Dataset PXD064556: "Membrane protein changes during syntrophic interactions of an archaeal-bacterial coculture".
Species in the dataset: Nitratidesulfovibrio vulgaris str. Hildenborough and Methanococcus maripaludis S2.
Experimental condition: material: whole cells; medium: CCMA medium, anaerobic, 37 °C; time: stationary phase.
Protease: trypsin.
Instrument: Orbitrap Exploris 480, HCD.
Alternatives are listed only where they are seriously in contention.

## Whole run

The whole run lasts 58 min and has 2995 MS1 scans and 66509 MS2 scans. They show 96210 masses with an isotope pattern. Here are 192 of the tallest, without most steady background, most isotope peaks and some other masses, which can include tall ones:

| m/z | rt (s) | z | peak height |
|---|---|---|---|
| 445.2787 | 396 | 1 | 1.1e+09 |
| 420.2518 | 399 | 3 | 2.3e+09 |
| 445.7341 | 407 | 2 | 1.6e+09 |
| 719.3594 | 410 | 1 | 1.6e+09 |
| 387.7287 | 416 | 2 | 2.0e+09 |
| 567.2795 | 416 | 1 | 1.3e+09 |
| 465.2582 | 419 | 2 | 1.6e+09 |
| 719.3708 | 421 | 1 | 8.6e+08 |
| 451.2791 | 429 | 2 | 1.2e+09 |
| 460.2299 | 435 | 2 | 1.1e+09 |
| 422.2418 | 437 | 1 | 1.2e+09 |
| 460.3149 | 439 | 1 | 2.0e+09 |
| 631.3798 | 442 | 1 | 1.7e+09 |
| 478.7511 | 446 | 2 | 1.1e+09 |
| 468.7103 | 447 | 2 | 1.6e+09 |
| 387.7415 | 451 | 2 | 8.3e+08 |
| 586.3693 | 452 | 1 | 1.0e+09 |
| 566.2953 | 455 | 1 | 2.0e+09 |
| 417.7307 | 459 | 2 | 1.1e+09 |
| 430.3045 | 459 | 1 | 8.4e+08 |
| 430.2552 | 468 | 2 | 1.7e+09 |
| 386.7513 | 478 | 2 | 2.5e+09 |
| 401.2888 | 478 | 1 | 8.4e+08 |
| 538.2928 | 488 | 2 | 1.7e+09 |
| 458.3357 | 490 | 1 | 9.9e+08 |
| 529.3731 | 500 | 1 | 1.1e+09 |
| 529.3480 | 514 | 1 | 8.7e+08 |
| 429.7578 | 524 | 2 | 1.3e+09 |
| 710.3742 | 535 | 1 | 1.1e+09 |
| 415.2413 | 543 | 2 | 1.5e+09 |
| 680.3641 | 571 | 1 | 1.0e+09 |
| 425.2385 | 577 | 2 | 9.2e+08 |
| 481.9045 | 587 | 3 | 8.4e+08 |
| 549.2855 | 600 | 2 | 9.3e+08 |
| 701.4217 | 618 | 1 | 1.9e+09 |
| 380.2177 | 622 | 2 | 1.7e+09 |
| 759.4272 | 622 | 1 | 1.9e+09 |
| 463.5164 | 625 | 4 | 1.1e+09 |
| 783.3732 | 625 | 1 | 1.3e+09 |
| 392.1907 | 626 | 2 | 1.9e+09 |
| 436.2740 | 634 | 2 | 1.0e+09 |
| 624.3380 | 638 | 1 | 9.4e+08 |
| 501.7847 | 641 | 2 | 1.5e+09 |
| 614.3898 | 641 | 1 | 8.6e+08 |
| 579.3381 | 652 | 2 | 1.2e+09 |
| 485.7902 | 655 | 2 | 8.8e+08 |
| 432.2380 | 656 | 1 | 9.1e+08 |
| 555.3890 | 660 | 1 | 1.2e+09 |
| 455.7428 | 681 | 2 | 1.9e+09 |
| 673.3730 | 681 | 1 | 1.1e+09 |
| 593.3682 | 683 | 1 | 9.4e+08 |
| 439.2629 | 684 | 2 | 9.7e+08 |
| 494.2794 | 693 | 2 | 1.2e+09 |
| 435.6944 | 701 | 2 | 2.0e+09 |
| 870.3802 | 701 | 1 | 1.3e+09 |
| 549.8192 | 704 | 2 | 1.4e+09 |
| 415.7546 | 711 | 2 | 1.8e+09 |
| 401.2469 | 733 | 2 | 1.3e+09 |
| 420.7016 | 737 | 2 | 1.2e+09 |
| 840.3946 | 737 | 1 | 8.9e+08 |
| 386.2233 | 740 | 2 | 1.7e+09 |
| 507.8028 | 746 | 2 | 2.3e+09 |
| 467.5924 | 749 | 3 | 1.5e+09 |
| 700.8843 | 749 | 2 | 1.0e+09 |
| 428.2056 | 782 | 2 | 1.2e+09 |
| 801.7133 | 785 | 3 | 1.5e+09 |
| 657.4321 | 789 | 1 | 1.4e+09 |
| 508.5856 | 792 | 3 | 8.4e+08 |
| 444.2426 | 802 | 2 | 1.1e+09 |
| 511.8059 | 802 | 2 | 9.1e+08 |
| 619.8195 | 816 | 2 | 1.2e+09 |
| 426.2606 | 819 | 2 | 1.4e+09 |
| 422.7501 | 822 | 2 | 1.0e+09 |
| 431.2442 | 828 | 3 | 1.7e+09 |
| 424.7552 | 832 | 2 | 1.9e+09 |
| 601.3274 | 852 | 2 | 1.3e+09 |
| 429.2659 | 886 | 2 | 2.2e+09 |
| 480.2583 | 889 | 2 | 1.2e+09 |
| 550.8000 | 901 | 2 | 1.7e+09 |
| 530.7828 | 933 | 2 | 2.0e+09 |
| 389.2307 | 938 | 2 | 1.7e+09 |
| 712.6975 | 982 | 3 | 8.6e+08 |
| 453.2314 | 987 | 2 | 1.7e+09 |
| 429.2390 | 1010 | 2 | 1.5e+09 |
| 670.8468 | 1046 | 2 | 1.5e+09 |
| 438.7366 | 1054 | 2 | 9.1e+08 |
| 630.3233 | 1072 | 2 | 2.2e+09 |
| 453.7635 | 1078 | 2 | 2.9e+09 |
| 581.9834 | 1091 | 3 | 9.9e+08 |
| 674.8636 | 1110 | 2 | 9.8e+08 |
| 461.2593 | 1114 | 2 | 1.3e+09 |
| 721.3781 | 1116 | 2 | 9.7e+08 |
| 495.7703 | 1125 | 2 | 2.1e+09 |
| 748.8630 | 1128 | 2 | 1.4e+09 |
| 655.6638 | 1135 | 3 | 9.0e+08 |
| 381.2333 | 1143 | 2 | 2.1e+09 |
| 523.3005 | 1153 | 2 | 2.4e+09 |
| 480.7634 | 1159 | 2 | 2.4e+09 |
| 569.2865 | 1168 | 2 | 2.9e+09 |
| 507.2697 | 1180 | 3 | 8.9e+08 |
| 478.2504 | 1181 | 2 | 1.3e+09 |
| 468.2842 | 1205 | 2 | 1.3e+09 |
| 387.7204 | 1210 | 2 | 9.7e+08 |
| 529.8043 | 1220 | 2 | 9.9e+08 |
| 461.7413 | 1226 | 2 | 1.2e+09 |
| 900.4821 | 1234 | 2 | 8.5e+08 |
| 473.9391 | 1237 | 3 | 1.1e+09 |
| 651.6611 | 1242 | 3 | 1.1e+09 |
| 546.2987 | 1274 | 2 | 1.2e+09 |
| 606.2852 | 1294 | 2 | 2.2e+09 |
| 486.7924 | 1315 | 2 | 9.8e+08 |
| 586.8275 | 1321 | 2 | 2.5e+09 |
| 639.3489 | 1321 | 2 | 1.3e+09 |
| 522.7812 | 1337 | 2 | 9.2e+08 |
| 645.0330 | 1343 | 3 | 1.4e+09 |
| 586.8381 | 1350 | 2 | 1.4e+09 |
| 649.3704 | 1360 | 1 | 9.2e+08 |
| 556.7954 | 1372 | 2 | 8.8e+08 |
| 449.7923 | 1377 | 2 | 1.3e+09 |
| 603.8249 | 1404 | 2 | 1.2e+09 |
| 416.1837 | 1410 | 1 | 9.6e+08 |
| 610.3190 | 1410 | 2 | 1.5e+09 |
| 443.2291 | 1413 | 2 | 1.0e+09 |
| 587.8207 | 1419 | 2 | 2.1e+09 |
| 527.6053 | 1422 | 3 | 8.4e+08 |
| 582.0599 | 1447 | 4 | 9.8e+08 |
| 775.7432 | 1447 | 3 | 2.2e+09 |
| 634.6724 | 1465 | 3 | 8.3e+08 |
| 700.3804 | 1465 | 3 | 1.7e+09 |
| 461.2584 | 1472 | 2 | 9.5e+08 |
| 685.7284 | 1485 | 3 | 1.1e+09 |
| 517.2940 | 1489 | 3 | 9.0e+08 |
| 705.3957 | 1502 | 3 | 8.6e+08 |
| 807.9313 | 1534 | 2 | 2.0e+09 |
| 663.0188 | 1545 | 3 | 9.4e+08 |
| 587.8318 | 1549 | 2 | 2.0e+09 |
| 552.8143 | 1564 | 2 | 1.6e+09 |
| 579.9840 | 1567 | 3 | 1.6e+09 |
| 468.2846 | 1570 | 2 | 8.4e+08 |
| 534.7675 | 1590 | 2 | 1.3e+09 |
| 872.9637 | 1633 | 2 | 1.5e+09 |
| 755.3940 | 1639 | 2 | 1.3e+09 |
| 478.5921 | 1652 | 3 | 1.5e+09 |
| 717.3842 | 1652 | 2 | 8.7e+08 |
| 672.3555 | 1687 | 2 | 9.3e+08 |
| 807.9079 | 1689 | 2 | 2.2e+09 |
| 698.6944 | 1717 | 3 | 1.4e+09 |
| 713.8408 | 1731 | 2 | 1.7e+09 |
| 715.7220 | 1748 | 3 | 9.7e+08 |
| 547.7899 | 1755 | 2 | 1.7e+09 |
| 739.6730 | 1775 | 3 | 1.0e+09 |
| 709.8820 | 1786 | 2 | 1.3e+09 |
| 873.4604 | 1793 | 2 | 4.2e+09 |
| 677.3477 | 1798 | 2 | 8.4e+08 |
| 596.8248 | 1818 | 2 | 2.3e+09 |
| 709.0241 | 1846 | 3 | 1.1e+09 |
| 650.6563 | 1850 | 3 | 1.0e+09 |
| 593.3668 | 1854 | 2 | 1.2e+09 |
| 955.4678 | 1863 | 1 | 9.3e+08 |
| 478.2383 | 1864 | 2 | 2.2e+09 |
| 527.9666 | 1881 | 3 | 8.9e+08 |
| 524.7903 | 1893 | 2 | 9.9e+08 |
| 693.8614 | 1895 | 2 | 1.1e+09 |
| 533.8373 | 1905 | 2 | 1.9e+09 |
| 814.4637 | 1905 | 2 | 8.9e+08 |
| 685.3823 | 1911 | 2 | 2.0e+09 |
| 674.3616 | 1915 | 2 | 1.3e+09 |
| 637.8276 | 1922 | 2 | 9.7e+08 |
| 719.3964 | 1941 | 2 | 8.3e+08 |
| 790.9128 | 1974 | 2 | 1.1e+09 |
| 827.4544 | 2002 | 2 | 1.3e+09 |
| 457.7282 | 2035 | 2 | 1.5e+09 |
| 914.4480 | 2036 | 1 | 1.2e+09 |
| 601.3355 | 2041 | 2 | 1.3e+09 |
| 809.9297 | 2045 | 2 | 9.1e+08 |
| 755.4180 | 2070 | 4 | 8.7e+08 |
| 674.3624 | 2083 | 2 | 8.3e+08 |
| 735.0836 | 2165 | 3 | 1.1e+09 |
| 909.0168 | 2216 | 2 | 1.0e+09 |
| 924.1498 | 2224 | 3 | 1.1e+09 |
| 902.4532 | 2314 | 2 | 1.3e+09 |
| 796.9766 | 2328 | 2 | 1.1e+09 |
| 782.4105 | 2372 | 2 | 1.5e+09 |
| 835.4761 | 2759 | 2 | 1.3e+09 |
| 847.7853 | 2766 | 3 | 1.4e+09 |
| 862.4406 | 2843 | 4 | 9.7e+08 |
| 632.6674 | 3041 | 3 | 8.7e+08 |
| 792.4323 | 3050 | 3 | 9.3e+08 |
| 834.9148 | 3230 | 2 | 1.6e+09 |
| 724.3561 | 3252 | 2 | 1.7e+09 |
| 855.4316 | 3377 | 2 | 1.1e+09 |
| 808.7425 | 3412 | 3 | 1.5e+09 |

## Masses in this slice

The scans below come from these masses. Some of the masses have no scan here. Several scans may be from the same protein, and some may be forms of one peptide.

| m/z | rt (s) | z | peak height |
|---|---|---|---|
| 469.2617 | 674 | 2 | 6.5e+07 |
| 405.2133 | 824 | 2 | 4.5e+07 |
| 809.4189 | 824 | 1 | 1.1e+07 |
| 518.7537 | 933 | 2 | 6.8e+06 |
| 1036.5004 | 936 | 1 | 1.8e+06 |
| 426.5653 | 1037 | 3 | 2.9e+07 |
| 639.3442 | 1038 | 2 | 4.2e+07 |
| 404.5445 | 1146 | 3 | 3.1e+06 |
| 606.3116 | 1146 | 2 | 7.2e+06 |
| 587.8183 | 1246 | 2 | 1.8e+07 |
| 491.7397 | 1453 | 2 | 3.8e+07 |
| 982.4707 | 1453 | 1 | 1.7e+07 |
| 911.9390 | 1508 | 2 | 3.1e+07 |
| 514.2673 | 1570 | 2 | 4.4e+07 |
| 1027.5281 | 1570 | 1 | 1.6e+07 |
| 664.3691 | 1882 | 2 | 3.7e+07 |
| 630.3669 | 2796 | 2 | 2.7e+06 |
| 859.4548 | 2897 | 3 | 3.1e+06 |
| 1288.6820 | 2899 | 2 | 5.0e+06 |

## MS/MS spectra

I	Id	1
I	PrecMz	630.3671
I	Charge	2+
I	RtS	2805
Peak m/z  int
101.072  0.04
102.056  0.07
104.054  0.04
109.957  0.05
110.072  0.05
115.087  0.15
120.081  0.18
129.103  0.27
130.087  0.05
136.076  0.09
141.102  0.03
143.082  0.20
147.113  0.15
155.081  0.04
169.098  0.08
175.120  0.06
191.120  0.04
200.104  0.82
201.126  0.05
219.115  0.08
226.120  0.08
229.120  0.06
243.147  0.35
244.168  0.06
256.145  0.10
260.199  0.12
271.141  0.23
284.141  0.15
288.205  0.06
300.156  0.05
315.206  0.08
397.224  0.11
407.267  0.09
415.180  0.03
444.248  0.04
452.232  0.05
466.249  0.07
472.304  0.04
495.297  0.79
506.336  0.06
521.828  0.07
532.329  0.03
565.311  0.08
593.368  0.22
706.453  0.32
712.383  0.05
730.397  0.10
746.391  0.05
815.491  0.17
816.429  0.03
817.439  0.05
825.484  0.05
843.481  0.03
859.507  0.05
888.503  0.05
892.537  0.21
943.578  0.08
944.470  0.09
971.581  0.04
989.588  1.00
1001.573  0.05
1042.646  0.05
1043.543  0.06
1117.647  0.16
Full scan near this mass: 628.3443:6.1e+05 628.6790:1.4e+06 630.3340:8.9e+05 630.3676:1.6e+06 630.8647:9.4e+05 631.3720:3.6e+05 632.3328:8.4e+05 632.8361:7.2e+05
Best match: AAGAPWLSVFLK - near certain, 99%
From: Phosphonate ABC transporter, permease protein (DVU_1934, Q72AQ8, Nitratidesulfovibrio vulgaris)
Peak identities:
* 115.087 = a2
* 120.081 = immonium F
* 129.103 = y1-H2O
* 130.087 = y1-NH3
* 141.102 = int AP-CO
* 143.082 = b2
* 147.113 = y1
* 169.098 = int AP
* 200.104 = b3
* 201.126 = int LS
* 226.120 = int GAP
* 243.147 = a4
* 256.145 = int PW-CO
* 260.199 = y2
* 271.141 = b4
* 284.141 = int PW
* 397.224 = int PWL
* 407.267 = y3
* 495.297 = y8++
* 506.336 = y4
* 593.368 = y5
* 706.453 = y6
* 730.397 = int PWLSVF
* 892.537 = y7
* 971.581 = y8-H2O
* 989.588 = y8
* 1117.647 = y10

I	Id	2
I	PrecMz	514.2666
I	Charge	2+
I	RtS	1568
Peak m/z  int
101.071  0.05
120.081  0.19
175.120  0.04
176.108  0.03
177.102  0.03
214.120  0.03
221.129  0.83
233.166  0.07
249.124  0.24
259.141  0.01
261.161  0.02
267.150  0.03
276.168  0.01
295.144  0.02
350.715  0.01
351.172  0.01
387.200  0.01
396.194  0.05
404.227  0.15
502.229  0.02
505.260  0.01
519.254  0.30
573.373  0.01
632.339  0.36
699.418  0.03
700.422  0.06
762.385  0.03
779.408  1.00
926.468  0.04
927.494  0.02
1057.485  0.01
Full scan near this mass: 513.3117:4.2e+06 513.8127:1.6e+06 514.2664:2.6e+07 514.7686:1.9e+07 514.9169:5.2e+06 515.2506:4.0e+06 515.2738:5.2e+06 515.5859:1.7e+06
Best match: TFFIDQTR - near certain, 99%
From: Formate dehydrogenase, beta subunit, putative (DVU_2481, Q728X1, Nitratidesulfovibrio vulgaris)
Peak identities:
* 101.071 = immonium Q
* 120.081 = immonium F
* 175.120 = y1
* 221.129 = a2
* 233.166 = int FI-CO
* 249.124 = b2
* 259.141 = y2-NH3
* 261.161 = int FI
* 267.150 = int FF-CO
* 276.168 = y2
* 295.144 = int FF
* 387.200 = y3-NH3
* 396.194 = b3
* 404.227 = y3
* 502.229 = y4-NH3
* 505.260 = precursor-H2O++
* 519.254 = y4
* 632.339 = y5
* 762.385 = y6-NH3
* 779.408 = y6
* 926.468 = y7

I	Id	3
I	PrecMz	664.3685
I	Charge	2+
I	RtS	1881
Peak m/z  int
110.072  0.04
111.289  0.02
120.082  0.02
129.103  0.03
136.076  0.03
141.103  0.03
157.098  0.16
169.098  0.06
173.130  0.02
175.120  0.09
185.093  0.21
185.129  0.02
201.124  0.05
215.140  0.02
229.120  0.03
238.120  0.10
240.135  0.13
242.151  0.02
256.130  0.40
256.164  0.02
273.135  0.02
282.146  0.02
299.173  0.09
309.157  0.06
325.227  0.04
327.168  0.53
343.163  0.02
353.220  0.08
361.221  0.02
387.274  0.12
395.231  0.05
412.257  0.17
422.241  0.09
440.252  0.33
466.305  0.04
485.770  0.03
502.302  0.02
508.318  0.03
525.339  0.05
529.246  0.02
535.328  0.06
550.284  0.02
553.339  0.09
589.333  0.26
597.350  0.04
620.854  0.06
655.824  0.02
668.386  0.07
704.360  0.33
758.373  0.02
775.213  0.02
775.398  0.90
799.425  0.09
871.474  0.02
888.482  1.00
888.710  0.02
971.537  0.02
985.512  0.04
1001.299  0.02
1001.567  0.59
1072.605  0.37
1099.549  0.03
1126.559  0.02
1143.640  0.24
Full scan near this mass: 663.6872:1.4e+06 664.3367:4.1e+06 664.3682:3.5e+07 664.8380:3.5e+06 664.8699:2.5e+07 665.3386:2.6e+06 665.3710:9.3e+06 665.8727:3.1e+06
Best match: SPAALLADSDLVR - near certain, 99%
From: Formate dehydrogenase, beta subunit, putative (DVU_2481, Q728X1, Nitratidesulfovibrio vulgaris)
Peak identities:
* 141.103 = int PA-CO
* 157.098 = a2
* 169.098 = int PA
* 175.120 = y1
* 185.093 = b2
* 185.129 = int AL
* 201.124 = int DL-CO
* 229.120 = int DL
* 238.120 = b3-H2O
* 240.135 = int PAA
* 256.130 = b3
* 256.164 = int AAL
* 299.173 = a4
* 309.157 = b4-H2O
* 327.168 = b4
* 353.220 = int PAAL
* 387.274 = y3
* 412.257 = a5
* 422.241 = b5-H2O
* 440.252 = b5
* 466.305 = int PAALL
* 502.302 = y4
* 525.339 = a6
* 535.328 = b6-H2O
* 553.339 = b6
* 589.333 = y5
* 620.854 = y12++
* 704.360 = y6
* 758.373 = y7-NH3
* 775.398 = y7
* 888.482 = y8
* 1001.567 = y9
* 1072.605 = y10
* 1143.640 = y11

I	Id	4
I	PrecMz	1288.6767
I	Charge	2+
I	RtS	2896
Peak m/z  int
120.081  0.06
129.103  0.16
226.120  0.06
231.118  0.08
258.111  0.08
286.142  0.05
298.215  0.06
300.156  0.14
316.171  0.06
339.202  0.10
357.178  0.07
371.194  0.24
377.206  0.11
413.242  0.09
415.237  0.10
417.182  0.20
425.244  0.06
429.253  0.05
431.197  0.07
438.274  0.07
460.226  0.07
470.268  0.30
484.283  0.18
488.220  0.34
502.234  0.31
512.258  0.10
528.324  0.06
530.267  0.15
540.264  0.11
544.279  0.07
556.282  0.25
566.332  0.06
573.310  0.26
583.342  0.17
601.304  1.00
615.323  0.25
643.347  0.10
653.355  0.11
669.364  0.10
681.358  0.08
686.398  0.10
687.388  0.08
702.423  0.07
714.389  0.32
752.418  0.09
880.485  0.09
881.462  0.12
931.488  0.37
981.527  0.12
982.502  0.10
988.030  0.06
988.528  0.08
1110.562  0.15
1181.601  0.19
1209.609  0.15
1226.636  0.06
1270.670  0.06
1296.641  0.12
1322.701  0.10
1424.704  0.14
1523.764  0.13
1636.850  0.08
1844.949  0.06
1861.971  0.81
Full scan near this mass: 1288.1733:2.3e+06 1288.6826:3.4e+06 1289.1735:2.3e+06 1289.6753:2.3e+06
Best match: MVADALIPGAIVQDAETGAVLYTEK with an M+1 precursor - near certain, 99%
From: Formate dehydrogenase, beta subunit, putative (DVU_2481, Q728X1, Nitratidesulfovibrio vulgaris)
Peak identities:
* 129.103 = y1-H2O
* 226.120 = int PGA
* 231.118 = b2
* 258.111 = int ADA
* 286.142 = int VAD
* 298.215 = int ALI
* 300.156 = int DAL
* 339.202 = int IPGA
* 357.178 = int VADA
* 371.194 = int ADAL
* 377.206 = y3
* 413.242 = int DALI
* 417.182 = b4
* 438.274 = int PGAIV
* 460.226 = a5
* 488.220 = b5
* 540.264 = y4
* 566.332 = int PGAIVQ
* 573.310 = a6
* 601.304 = b6
* 653.355 = y5
* 686.398 = a7
* 714.389 = b7
* 752.418 = y6
* 880.485 = y8
* 931.488 = y18++
* 981.527 = y9
* 988.030 = y19++
* 988.528 = y19++ M+1
* 1110.562 = y10
* 1181.601 = y11
* 1296.641 = y12
* 1424.704 = y13
* 1523.764 = y14
* 1636.850 = y15
* 1844.949 = y18-NH3
* 1861.971 = y18

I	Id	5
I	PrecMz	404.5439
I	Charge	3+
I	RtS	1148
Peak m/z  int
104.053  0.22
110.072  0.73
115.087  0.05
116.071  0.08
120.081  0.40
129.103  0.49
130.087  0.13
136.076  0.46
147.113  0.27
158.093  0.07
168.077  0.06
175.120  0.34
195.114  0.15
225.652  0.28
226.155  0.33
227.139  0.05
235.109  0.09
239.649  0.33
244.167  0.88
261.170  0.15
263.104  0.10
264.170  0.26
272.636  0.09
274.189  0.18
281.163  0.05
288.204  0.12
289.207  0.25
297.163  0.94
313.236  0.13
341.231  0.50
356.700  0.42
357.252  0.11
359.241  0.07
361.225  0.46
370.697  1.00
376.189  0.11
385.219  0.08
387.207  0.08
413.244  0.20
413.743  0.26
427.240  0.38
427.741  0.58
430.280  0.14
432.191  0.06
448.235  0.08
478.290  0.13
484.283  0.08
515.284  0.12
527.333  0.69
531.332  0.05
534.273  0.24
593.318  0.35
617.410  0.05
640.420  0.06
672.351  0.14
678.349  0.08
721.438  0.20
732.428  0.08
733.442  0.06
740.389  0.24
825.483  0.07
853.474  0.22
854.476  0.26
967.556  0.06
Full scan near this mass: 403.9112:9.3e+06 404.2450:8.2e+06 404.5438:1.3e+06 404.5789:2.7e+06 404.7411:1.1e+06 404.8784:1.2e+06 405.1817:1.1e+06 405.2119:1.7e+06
Best match: TKGLDYMEVR - very likely, 90%
From: Formate dehydrogenase, beta subunit, putative (DVU_2481, Q728X1, Nitratidesulfovibrio vulgaris)
Peak identities:
* 104.053 = immonium M
* 136.076 = immonium Y
* 158.093 = y1-NH3
* 175.120 = y1
* 274.189 = y2
* 385.219 = y3-H2O
* 515.284 = b5
* 534.273 = y4
* 678.349 = b6
Probable co-eluting peptide: RIAHDFLLPK, charge 3, m/z 403.91; its peaks: y1 147.113, y2 244.167, b3 341.231, y3 357.252, b4 478.290, b5 593.318, y6 732.428, b6 740.389, b7 853.474

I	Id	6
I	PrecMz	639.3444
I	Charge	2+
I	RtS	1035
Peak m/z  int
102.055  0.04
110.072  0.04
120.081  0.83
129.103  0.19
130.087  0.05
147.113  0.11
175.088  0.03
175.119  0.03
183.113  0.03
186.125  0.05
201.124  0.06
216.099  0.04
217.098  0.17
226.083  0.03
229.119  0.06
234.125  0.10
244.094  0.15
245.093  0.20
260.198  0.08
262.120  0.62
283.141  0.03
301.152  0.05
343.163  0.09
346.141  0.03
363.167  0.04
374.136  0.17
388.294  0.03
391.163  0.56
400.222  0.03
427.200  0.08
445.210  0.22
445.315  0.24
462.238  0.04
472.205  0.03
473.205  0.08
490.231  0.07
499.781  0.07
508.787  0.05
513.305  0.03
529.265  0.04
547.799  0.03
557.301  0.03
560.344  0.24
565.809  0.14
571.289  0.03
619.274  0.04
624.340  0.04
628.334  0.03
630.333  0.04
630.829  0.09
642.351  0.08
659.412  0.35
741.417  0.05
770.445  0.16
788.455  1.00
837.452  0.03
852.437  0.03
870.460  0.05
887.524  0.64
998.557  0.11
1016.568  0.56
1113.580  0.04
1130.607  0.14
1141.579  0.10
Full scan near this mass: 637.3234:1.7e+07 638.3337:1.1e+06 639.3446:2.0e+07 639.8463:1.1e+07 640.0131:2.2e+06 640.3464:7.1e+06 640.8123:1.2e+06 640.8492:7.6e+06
Best match: FNEVEVDGKLK - near certain, 99%
From: Formate dehydrogenase, beta subunit, putative (DVU_2481, Q728X1, Nitratidesulfovibrio vulgaris)
Peak identities:
* 102.055 = immonium E
* 120.081 = immonium F
* 129.103 = y1-H2O
* 130.087 = y1-NH3
* 147.113 = y1
* 186.125 = int GK
* 201.124 = int EV-CO
* 216.099 = int NE-CO
* 226.083 = int NE-H2O
* 229.119 = int EV
* 234.125 = a2
* 244.094 = int NE
* 245.093 = b2-NH3
* 260.198 = y2
* 262.120 = b2
* 301.152 = int DGK
* 343.163 = int NEV
* 363.167 = a3
* 374.136 = b3-NH3
* 388.294 = y3
* 391.163 = b3
* 400.222 = int VDGK
* 445.315 = y4
* 462.238 = a4
* 472.205 = int NEVE
* 473.205 = b4-NH3
* 490.231 = b4
* 499.781 = y9-H2O++
* 508.787 = y9++
* 557.301 = y10-NH3++
* 560.344 = y5
* 565.809 = y10++
* 619.274 = b5
* 630.333 = precursor-H2O++
* 630.829 = precursor-NH3++
* 659.412 = y6
* 770.445 = y7-H2O
* 788.455 = y7
* 887.524 = y8
* 998.557 = y9-H2O
* 1016.568 = y9
* 1113.580 = y10-NH3
* 1130.607 = y10

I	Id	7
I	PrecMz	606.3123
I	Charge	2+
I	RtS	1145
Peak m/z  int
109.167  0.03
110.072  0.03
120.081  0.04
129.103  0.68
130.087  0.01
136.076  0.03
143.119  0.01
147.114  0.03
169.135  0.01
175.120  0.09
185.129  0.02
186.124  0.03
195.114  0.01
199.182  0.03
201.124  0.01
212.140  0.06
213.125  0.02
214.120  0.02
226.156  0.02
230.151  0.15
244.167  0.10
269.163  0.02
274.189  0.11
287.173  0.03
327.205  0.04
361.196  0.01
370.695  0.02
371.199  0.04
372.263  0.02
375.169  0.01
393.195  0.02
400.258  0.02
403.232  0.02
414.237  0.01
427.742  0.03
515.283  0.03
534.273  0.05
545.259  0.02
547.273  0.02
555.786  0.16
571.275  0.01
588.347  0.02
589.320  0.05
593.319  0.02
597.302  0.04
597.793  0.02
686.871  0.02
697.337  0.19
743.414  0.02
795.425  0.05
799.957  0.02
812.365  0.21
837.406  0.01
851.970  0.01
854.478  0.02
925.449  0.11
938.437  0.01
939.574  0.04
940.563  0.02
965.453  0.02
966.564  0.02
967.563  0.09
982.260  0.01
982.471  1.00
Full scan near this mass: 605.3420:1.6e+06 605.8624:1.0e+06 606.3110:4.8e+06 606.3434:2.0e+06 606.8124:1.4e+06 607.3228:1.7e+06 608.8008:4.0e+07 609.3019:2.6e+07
Same neutral mass as scan 5, at another charge and at about the same time. The peaks in common include that scan's b5, y1, y2 and y4.
Best match: TKGLDYMEVR - near certain, 99%
From: Formate dehydrogenase, beta subunit, putative (DVU_2481, Q728X1, Nitratidesulfovibrio vulgaris)
Peak identities:
* 136.076 = immonium Y
* 175.120 = y1
* 186.124 = int KG
* 212.140 = b2-H2O
* 213.125 = b2-NH3
* 230.151 = b2
* 269.163 = b3-H2O
* 274.189 = y2
* 287.173 = b3
* 372.263 = a4
* 400.258 = b4
* 403.232 = y3
* 414.237 = int KGLD
* 515.283 = b5
* 534.273 = y4
* 547.273 = y9-NH3++
* 555.786 = y9++
* 597.302 = precursor-H2O++
* 597.793 = precursor-NH3++
* 697.337 = y5
* 812.365 = y6
* 925.449 = y7
* 938.437 = b8
* 965.453 = y8-NH3
* 982.471 = y8

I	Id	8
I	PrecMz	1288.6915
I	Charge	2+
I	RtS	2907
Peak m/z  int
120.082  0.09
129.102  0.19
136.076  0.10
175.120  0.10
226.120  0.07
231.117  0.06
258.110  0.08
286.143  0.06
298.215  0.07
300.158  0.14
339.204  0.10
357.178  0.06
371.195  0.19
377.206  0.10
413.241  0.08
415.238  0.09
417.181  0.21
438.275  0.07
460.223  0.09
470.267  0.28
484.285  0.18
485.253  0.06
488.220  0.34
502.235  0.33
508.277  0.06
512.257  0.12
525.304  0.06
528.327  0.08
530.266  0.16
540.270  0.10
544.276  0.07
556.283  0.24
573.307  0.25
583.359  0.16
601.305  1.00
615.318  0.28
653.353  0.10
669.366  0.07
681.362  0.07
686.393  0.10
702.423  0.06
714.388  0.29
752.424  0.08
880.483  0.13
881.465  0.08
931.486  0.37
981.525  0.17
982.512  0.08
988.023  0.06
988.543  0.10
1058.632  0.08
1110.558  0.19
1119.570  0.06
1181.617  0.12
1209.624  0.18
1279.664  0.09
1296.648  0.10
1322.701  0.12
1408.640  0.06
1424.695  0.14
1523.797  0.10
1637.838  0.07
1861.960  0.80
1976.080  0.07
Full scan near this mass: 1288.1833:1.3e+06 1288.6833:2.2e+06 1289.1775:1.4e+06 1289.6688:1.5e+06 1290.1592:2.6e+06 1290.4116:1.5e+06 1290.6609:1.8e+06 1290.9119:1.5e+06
Best match: MVADALIPGAIVQDAETGAVLYTEK with an M+1 precursor - very likely, 90%
From: Formate dehydrogenase, beta subunit, putative (DVU_2481, Q728X1, Nitratidesulfovibrio vulgaris)
Peak identities:
* 129.102 = y1-H2O
* 136.076 = immonium Y
* 226.120 = int PGA
* 231.117 = b2
* 258.110 = int ADA
* 286.143 = int VAD
* 298.215 = int ALI
* 300.158 = int DAL
* 339.204 = int IPGA
* 357.178 = int VADA
* 371.195 = int ADAL
* 377.206 = y3
* 413.241 = int DALI
* 417.181 = b4
* 438.275 = int PGAIV
* 460.223 = a5
* 488.220 = b5
* 540.270 = y4
* 573.307 = a6
* 601.305 = b6
* 653.353 = y5
* 686.393 = a7
* 714.388 = b7
* 752.424 = y6
* 880.483 = y8
* 931.486 = y18++
* 981.525 = y9
* 988.023 = y19++
* 1181.617 = y11
* 1279.664 = precursor-NH3++
* 1296.648 = y12
* 1424.695 = y13
* 1861.960 = y18

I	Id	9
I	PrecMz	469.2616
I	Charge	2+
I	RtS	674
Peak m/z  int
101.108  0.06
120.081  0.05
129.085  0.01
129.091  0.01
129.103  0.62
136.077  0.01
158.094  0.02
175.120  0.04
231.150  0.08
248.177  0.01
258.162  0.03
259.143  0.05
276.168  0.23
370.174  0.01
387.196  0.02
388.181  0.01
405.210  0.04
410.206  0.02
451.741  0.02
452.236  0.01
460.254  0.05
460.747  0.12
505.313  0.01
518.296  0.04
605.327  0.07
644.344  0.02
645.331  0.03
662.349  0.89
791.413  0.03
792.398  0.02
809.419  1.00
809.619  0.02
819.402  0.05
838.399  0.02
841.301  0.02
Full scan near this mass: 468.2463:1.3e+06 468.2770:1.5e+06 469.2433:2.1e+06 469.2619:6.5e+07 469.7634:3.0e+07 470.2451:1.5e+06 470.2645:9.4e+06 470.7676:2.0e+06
Best match: KFGSIETR - near certain, 99%
From: Formate dehydrogenase, beta subunit, putative (DVU_2481, Q728X1, Nitratidesulfovibrio vulgaris)
Peak identities:
* 101.108 = a1
* 120.081 = immonium F
* 158.094 = y1-NH3
* 175.120 = y1
* 248.177 = a2
* 258.162 = b2-H2O
* 259.143 = b2-NH3
* 276.168 = b2
* 387.196 = y3-H2O
* 388.181 = y3-NH3
* 405.210 = y3
* 460.254 = precursor-H2O++
* 460.747 = precursor-NH3++
* 518.296 = y4
* 605.327 = y5
* 644.344 = b6-H2O
* 645.331 = b6-NH3
* 662.349 = b6
* 791.413 = y7-H2O
* 792.398 = y7-NH3
* 809.419 = y7

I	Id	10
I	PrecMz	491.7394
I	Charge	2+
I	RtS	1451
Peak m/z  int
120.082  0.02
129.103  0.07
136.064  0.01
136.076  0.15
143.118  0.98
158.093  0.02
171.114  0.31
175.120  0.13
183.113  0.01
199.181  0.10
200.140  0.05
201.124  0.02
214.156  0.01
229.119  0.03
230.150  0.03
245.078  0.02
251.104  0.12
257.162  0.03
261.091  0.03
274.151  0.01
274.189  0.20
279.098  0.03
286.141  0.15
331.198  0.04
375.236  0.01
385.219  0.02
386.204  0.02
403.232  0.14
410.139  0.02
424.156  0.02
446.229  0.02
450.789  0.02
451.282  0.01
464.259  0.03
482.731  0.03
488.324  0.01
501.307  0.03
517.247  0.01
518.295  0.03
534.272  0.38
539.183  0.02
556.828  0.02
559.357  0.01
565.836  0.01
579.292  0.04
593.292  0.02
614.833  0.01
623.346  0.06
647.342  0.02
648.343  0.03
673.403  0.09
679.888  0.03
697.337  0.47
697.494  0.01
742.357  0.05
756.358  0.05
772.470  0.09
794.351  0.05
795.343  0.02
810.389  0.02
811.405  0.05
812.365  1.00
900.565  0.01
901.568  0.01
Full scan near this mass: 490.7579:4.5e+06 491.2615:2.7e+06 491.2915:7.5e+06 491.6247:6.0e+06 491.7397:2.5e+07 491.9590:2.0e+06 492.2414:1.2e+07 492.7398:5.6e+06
Relative to scan 5, this peptide measures about 229.15 Da lighter. Shared peaks include scan 5's y1, y2 and y4. Shifted by that mass: that scan's b5 to 286.141 (b3 here).
Best match: GLDYMEVR - near certain, 99%
From: Formate dehydrogenase, beta subunit, putative (DVU_2481, Q728X1, Nitratidesulfovibrio vulgaris)
Peak identities:
* 136.076 = immonium Y
* 143.118 = a2
* 158.093 = y1-NH3
* 171.114 = b2
* 175.120 = y1
* 201.124 = int LD-CO
* 229.119 = int LD
* 251.104 = int DY-CO
* 257.162 = y2-NH3
* 261.091 = int ME
* 274.189 = y2
* 279.098 = int DY
* 286.141 = b3
* 385.219 = y3-H2O
* 386.204 = y3-NH3
* 403.232 = y3
* 410.139 = int DYM
* 424.156 = int YME
* 482.731 = precursor-H2O++
* 517.247 = y4-NH3
* 534.272 = y4
* 539.183 = int DYME
* 697.337 = y5
* 794.351 = y6-H2O
* 795.343 = y6-NH3
* 812.365 = y6
Probable co-eluting peptide: LLDETKVNASLIR, charge 3, m/z 491.29; its peaks: y4 488.324, y5 559.357, y6 673.403, y7 772.470, y8 900.565

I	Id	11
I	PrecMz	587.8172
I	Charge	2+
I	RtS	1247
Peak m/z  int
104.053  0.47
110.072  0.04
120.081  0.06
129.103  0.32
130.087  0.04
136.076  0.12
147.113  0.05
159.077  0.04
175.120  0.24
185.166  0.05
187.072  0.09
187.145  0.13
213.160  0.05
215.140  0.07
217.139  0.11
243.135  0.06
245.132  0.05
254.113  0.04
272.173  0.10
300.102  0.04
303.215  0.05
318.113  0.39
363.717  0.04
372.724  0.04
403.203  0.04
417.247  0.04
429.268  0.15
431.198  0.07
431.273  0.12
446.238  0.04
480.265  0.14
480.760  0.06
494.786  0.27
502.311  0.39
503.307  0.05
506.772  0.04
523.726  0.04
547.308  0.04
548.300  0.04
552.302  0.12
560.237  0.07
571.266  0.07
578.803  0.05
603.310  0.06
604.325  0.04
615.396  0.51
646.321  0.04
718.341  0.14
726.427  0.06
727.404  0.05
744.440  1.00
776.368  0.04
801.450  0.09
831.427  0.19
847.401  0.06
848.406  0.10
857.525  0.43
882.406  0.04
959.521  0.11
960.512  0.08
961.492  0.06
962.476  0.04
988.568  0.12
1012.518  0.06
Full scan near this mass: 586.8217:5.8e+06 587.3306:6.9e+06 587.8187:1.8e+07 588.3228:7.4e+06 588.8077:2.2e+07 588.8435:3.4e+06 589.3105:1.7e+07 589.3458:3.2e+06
Best match: ADMLELAQKR - near certain, 99%
From: Formate dehydrogenase, beta subunit, putative (DVU_2481, Q728X1, Nitratidesulfovibrio vulgaris)
Peak identities:
* 104.053 = immonium M
* 159.077 = a2
* 175.120 = y1
* 187.072 = b2
* 217.139 = int ML-CO
* 243.135 = int LE
* 245.132 = int ML
* 300.102 = b3-H2O
* 303.215 = y2
* 318.113 = b3
* 363.717 = y6-H2O++
* 372.724 = y6++
* 403.203 = a4
* 429.268 = y7++
* 431.198 = b4
* 431.273 = y3
* 494.786 = y8++
* 502.311 = y4
* 552.302 = y9++
* 560.237 = b5
* 615.396 = y5
* 726.427 = y6-H2O
* 744.440 = y6
* 857.525 = y7
* 988.568 = y8
Probable co-eluting peptide: TLKLDADLER, charge 2, m/z 587.33; its peaks: b2 215.140, y3 417.247, y5 603.310, y6 718.341, y7 831.427, y8 959.521

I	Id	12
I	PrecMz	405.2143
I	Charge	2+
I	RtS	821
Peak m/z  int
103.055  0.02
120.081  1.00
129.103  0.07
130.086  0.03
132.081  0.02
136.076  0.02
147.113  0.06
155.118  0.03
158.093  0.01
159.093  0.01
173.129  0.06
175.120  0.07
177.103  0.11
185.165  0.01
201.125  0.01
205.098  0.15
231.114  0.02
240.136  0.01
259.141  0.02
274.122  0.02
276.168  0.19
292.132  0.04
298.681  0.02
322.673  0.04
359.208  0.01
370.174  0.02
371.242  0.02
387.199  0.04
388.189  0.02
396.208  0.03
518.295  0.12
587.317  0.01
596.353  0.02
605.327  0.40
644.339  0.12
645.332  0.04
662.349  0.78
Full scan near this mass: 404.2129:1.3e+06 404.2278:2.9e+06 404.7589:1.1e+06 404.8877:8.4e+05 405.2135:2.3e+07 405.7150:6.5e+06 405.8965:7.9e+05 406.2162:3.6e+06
Compared with scan 9, this peptide measures about 128.09 Da lighter. Shared peaks include scan 9's y1, y4 and y5.
Best match: FGSIETR - near certain, 99%
From: Formate dehydrogenase, beta subunit, putative (DVU_2481, Q728X1, Nitratidesulfovibrio vulgaris)
Peak identities:
* 120.081 = immonium F
* 158.093 = y1-NH3
* 173.129 = int SI-CO
* 175.120 = y1
* 177.103 = a2
* 201.125 = int SI
* 205.098 = b2
* 259.141 = y2-NH3
* 274.122 = b3-H2O
* 276.168 = y2
* 292.132 = b3
* 322.673 = y6-H2O++
* 387.199 = y3-H2O
* 396.208 = precursor-H2O++
* 518.295 = y4
* 587.317 = y5-H2O
* 605.327 = y5
* 644.339 = y6-H2O
* 662.349 = y6

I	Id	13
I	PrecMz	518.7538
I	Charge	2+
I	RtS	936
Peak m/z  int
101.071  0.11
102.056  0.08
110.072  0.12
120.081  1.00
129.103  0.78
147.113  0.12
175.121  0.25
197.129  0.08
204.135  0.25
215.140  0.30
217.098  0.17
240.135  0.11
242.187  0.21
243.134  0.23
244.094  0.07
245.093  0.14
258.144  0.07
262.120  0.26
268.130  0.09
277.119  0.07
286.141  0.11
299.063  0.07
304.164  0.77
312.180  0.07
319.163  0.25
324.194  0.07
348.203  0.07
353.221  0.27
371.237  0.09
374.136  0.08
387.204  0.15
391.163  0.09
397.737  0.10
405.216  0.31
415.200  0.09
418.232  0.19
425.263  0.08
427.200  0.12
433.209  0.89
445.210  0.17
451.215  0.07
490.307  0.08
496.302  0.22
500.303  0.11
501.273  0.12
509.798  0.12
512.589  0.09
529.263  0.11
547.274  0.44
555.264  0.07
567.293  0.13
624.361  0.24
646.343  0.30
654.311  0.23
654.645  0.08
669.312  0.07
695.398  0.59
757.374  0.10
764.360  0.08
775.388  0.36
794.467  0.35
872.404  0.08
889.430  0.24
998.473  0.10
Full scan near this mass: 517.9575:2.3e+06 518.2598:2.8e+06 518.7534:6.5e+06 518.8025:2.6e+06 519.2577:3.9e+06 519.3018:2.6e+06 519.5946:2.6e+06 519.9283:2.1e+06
Compared with scan 6, the neutral mass is about 241.18 Da lighter. The peaks in common include that scan's b2, b3 and y1. Moved by the same mass: that scan's y4 to 204.135 (y2 here), y5 to 319.163 (y3 here), y6 to 418.232 (y4 here), y7 to 547.274 (y5 here), y8 to 646.343 (y6 here).
Best match: FNEVEVDGK - near certain, 99%
From: Formate dehydrogenase, beta subunit, putative (DVU_2481, Q728X1, Nitratidesulfovibrio vulgaris)
Peak identities:
* 102.056 = immonium E
* 120.081 = immonium F
* 129.103 = y1-H2O
* 147.113 = y1
* 204.135 = y2
* 245.093 = b2-NH3
* 262.120 = b2
* 319.163 = y3
* 374.136 = b3-NH3
* 391.163 = b3
* 418.232 = y4
* 529.263 = y5-H2O
* 547.274 = y5
* 646.343 = y6
* 757.374 = y7-H2O
* 775.388 = y7
* 872.404 = y8-NH3
* 889.430 = y8

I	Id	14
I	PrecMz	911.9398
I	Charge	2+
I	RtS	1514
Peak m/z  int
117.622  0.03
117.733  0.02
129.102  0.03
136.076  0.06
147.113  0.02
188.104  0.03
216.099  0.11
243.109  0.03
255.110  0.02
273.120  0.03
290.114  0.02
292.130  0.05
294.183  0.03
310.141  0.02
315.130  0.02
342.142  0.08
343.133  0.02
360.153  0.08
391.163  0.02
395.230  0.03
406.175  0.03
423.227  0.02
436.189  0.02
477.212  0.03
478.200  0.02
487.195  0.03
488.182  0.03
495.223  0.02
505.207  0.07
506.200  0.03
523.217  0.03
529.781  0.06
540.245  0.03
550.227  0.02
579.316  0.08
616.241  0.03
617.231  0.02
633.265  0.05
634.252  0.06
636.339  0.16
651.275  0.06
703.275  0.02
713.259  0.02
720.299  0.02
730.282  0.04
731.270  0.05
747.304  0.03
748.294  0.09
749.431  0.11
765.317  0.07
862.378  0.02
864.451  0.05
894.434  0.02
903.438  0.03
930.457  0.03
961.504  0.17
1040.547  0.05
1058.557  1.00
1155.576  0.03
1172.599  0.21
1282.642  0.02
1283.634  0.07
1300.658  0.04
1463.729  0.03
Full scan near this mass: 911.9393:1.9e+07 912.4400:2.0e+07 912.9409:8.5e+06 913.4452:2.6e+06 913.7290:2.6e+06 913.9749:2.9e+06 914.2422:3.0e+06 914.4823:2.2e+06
Best match: NTGSYQNPPDLGPSTFK - near certain, 99%
From: Formate dehydrogenase, beta subunit, putative (DVU_2481, Q728X1, Nitratidesulfovibrio vulgaris)
Peak identities:
* 129.102 = y1-H2O
* 136.076 = immonium Y
* 147.113 = y1
* 188.104 = a2
* 216.099 = b2
* 243.109 = int QN
* 255.110 = b3-H2O
* 273.120 = b3
* 292.130 = int YQ
* 294.183 = y2
* 310.141 = int PPD
* 342.142 = b4-H2O
* 360.153 = b4
* 395.230 = y3
* 406.175 = int YQN
* 423.227 = int PPDL
* 495.223 = a5
* 505.207 = b5-H2O
* 523.217 = b5
* 529.781 = y10++
* 579.316 = y5
* 633.265 = b6-H2O
* 634.252 = b6-NH3
* 636.339 = y6
* 651.275 = b6
* 747.304 = b7-H2O
* 748.294 = b7-NH3
* 765.317 = b7
* 862.378 = b8
* 864.451 = y8
* 961.504 = y9
* 1040.547 = y10-H2O
* 1058.557 = y10
* 1155.576 = y11-NH3
* 1172.599 = y11
* 1282.642 = y12-H2O
* 1283.634 = y12-NH3
* 1300.658 = y12
* 1463.729 = y13

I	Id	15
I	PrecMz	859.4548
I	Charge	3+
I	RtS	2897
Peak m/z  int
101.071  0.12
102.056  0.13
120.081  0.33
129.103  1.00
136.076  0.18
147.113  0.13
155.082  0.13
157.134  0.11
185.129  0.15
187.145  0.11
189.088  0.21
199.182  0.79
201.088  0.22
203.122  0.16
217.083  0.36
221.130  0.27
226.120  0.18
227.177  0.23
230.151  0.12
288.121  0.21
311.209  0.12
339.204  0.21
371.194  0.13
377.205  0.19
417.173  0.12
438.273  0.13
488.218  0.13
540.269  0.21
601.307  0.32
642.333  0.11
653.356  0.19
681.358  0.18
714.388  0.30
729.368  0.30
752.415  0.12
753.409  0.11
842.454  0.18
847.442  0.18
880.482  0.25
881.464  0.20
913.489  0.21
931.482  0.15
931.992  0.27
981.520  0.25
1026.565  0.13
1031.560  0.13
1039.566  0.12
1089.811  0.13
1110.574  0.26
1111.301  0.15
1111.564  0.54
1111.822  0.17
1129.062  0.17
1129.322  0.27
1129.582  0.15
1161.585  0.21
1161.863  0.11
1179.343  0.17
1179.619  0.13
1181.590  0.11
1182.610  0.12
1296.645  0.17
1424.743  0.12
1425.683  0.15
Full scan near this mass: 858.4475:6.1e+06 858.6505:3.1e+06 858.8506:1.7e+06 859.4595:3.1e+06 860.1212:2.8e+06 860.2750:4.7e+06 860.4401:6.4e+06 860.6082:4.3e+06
Best match: MVADALIPGAIVQDAETGAVLYTEK with an M+1 precursor - very likely, 90%; alternatively MVADALIPGAIVQ[Deamidated]DAETGAVLYTEK - long shot, 5%
The extra dalton could be deamidation or an isotope peak.
From: Formate dehydrogenase, beta subunit, putative (DVU_2481, Q728X1, Nitratidesulfovibrio vulgaris)
Peak identities, assuming the first:
* 101.071 = immonium Q
* 102.056 = immonium E
* 129.103 = y1-H2O
* 136.076 = immonium Y
* 147.113 = y1
* 203.122 = a2
* 226.120 = int PGA
* 288.121 = int ETG
* 339.204 = int IPGA
* 371.194 = int ADAL
* 377.205 = y3
* 417.173 = b4
* 438.273 = int PGAIV
* 488.218 = b5
* 540.269 = y4
* 601.307 = b6
* 653.356 = y5
* 714.388 = b7
* 752.415 = y6
* 880.482 = y8
* 931.482 = y18++
* 931.992 = y18++ M+1
* 981.520 = y9
* 1110.574 = y10
* 1181.590 = y11
* 1296.645 = y12

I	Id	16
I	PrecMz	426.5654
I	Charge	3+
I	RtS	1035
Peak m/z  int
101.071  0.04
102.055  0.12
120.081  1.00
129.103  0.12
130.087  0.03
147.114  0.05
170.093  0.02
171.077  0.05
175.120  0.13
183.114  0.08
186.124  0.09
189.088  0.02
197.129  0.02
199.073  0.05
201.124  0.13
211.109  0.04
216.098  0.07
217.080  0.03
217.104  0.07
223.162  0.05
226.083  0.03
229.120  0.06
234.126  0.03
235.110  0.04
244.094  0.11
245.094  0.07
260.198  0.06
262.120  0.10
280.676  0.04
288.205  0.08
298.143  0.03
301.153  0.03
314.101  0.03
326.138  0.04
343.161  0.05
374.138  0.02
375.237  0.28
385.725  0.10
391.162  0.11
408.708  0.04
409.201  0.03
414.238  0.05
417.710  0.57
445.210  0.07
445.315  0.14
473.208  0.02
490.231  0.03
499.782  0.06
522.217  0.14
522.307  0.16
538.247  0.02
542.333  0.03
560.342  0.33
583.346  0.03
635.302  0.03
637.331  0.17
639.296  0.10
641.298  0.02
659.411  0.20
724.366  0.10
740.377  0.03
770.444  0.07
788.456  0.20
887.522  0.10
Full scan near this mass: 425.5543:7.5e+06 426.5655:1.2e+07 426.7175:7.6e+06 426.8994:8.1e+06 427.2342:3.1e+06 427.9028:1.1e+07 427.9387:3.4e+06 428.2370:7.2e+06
Same neutral mass as scan 6, in a different charge state and at about the same time. Recurring here: that scan's b4, y1, y2, y4, y5, y6, y7 and y8.
Best match: FNEVEVDGKLK - near certain, 99%
From: Formate dehydrogenase, beta subunit, putative (DVU_2481, Q728X1, Nitratidesulfovibrio vulgaris)
Peak identities:
* 102.055 = immonium E
* 120.081 = immonium F
* 129.103 = y1-H2O
* 130.087 = y1-NH3
* 147.114 = y1
* 186.124 = int GK
* 201.124 = int EV-CO
* 211.109 = int EV-H2O
* 216.098 = int NE-CO
* 223.162 = y4++
* 226.083 = int NE-H2O
* 229.120 = int EV
* 234.126 = a2
* 244.094 = int NE
* 245.094 = b2-NH3
* 260.198 = y2
* 262.120 = b2
* 280.676 = y5++
* 301.153 = int DGK
* 343.161 = int NEV
* 374.138 = b3-NH3
* 385.725 = y7-H2O++
* 391.162 = b3
* 414.238 = int DGKL
* 445.315 = y4
* 473.208 = b4-NH3
* 490.231 = b4
* 499.782 = y9-H2O++
* 542.333 = y5-H2O
* 560.342 = y5
* 659.411 = y6
* 770.444 = y7-H2O
* 788.456 = y7
* 887.522 = y8

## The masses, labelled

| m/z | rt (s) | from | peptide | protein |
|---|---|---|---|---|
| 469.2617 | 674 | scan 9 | KFGSIETR | Formate dehydrogenase, beta subunit, putative (Q728X1) |
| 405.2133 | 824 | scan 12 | FGSIETR | Formate dehydrogenase, beta subunit, putative (Q728X1) |
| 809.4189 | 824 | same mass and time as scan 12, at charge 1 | FGSIETR | Formate dehydrogenase, beta subunit, putative (Q728X1) |
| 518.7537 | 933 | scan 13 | FNEVEVDGK | Formate dehydrogenase, beta subunit, putative (Q728X1) |
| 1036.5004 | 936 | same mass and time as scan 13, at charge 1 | FNEVEVDGK | Formate dehydrogenase, beta subunit, putative (Q728X1) |
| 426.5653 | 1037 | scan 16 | FNEVEVDGKLK | Formate dehydrogenase, beta subunit, putative (Q728X1) |
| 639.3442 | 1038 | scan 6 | FNEVEVDGKLK | Formate dehydrogenase, beta subunit, putative (Q728X1) |
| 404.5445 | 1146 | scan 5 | TKGLDYMEVR | Formate dehydrogenase, beta subunit, putative (Q728X1) |
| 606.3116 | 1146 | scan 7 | TKGLDYMEVR | Formate dehydrogenase, beta subunit, putative (Q728X1) |
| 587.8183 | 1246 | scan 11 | ADMLELAQKR | Formate dehydrogenase, beta subunit, putative (Q728X1) |
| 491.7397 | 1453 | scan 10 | GLDYMEVR | Formate dehydrogenase, beta subunit, putative (Q728X1) |
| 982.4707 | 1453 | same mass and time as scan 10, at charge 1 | GLDYMEVR | Formate dehydrogenase, beta subunit, putative (Q728X1) |
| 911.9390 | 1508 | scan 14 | NTGSYQNPPDLGPSTFK | Formate dehydrogenase, beta subunit, putative (Q728X1) |
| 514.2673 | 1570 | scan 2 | TFFIDQTR | Formate dehydrogenase, beta subunit, putative (Q728X1) |
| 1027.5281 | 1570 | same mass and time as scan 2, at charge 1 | TFFIDQTR | Formate dehydrogenase, beta subunit, putative (Q728X1) |
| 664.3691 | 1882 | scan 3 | SPAALLADSDLVR | Formate dehydrogenase, beta subunit, putative (Q728X1) |
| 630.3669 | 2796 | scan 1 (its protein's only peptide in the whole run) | AAGAPWLSVFLK | Phosphonate ABC transporter, permease protein (Q72AQ8) (rests on one peptide) |
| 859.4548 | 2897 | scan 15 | MVADALIPGAIVQDAETGAVLYTEK with an M+1 precursor | Formate dehydrogenase, beta subunit, putative (Q728X1) |
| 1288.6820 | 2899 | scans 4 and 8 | MVADALIPGAIVQDAETGAVLYTEK with an M+1 precursor | Formate dehydrogenase, beta subunit, putative (Q728X1) |

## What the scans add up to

- Scans 2, 3, 4, 5, 6, 7, 8, 9, 10, 11, 12, 13, 14, 15 and 16: 11 peptides of Formate dehydrogenase, beta subunit, putative (DVU_2481, Q728X1, Nitratidesulfovibrio vulgaris). These scans cover residues 28-35, 51-75, 79-89, 107-141, 191-200 and 208-220 of its 260 residues.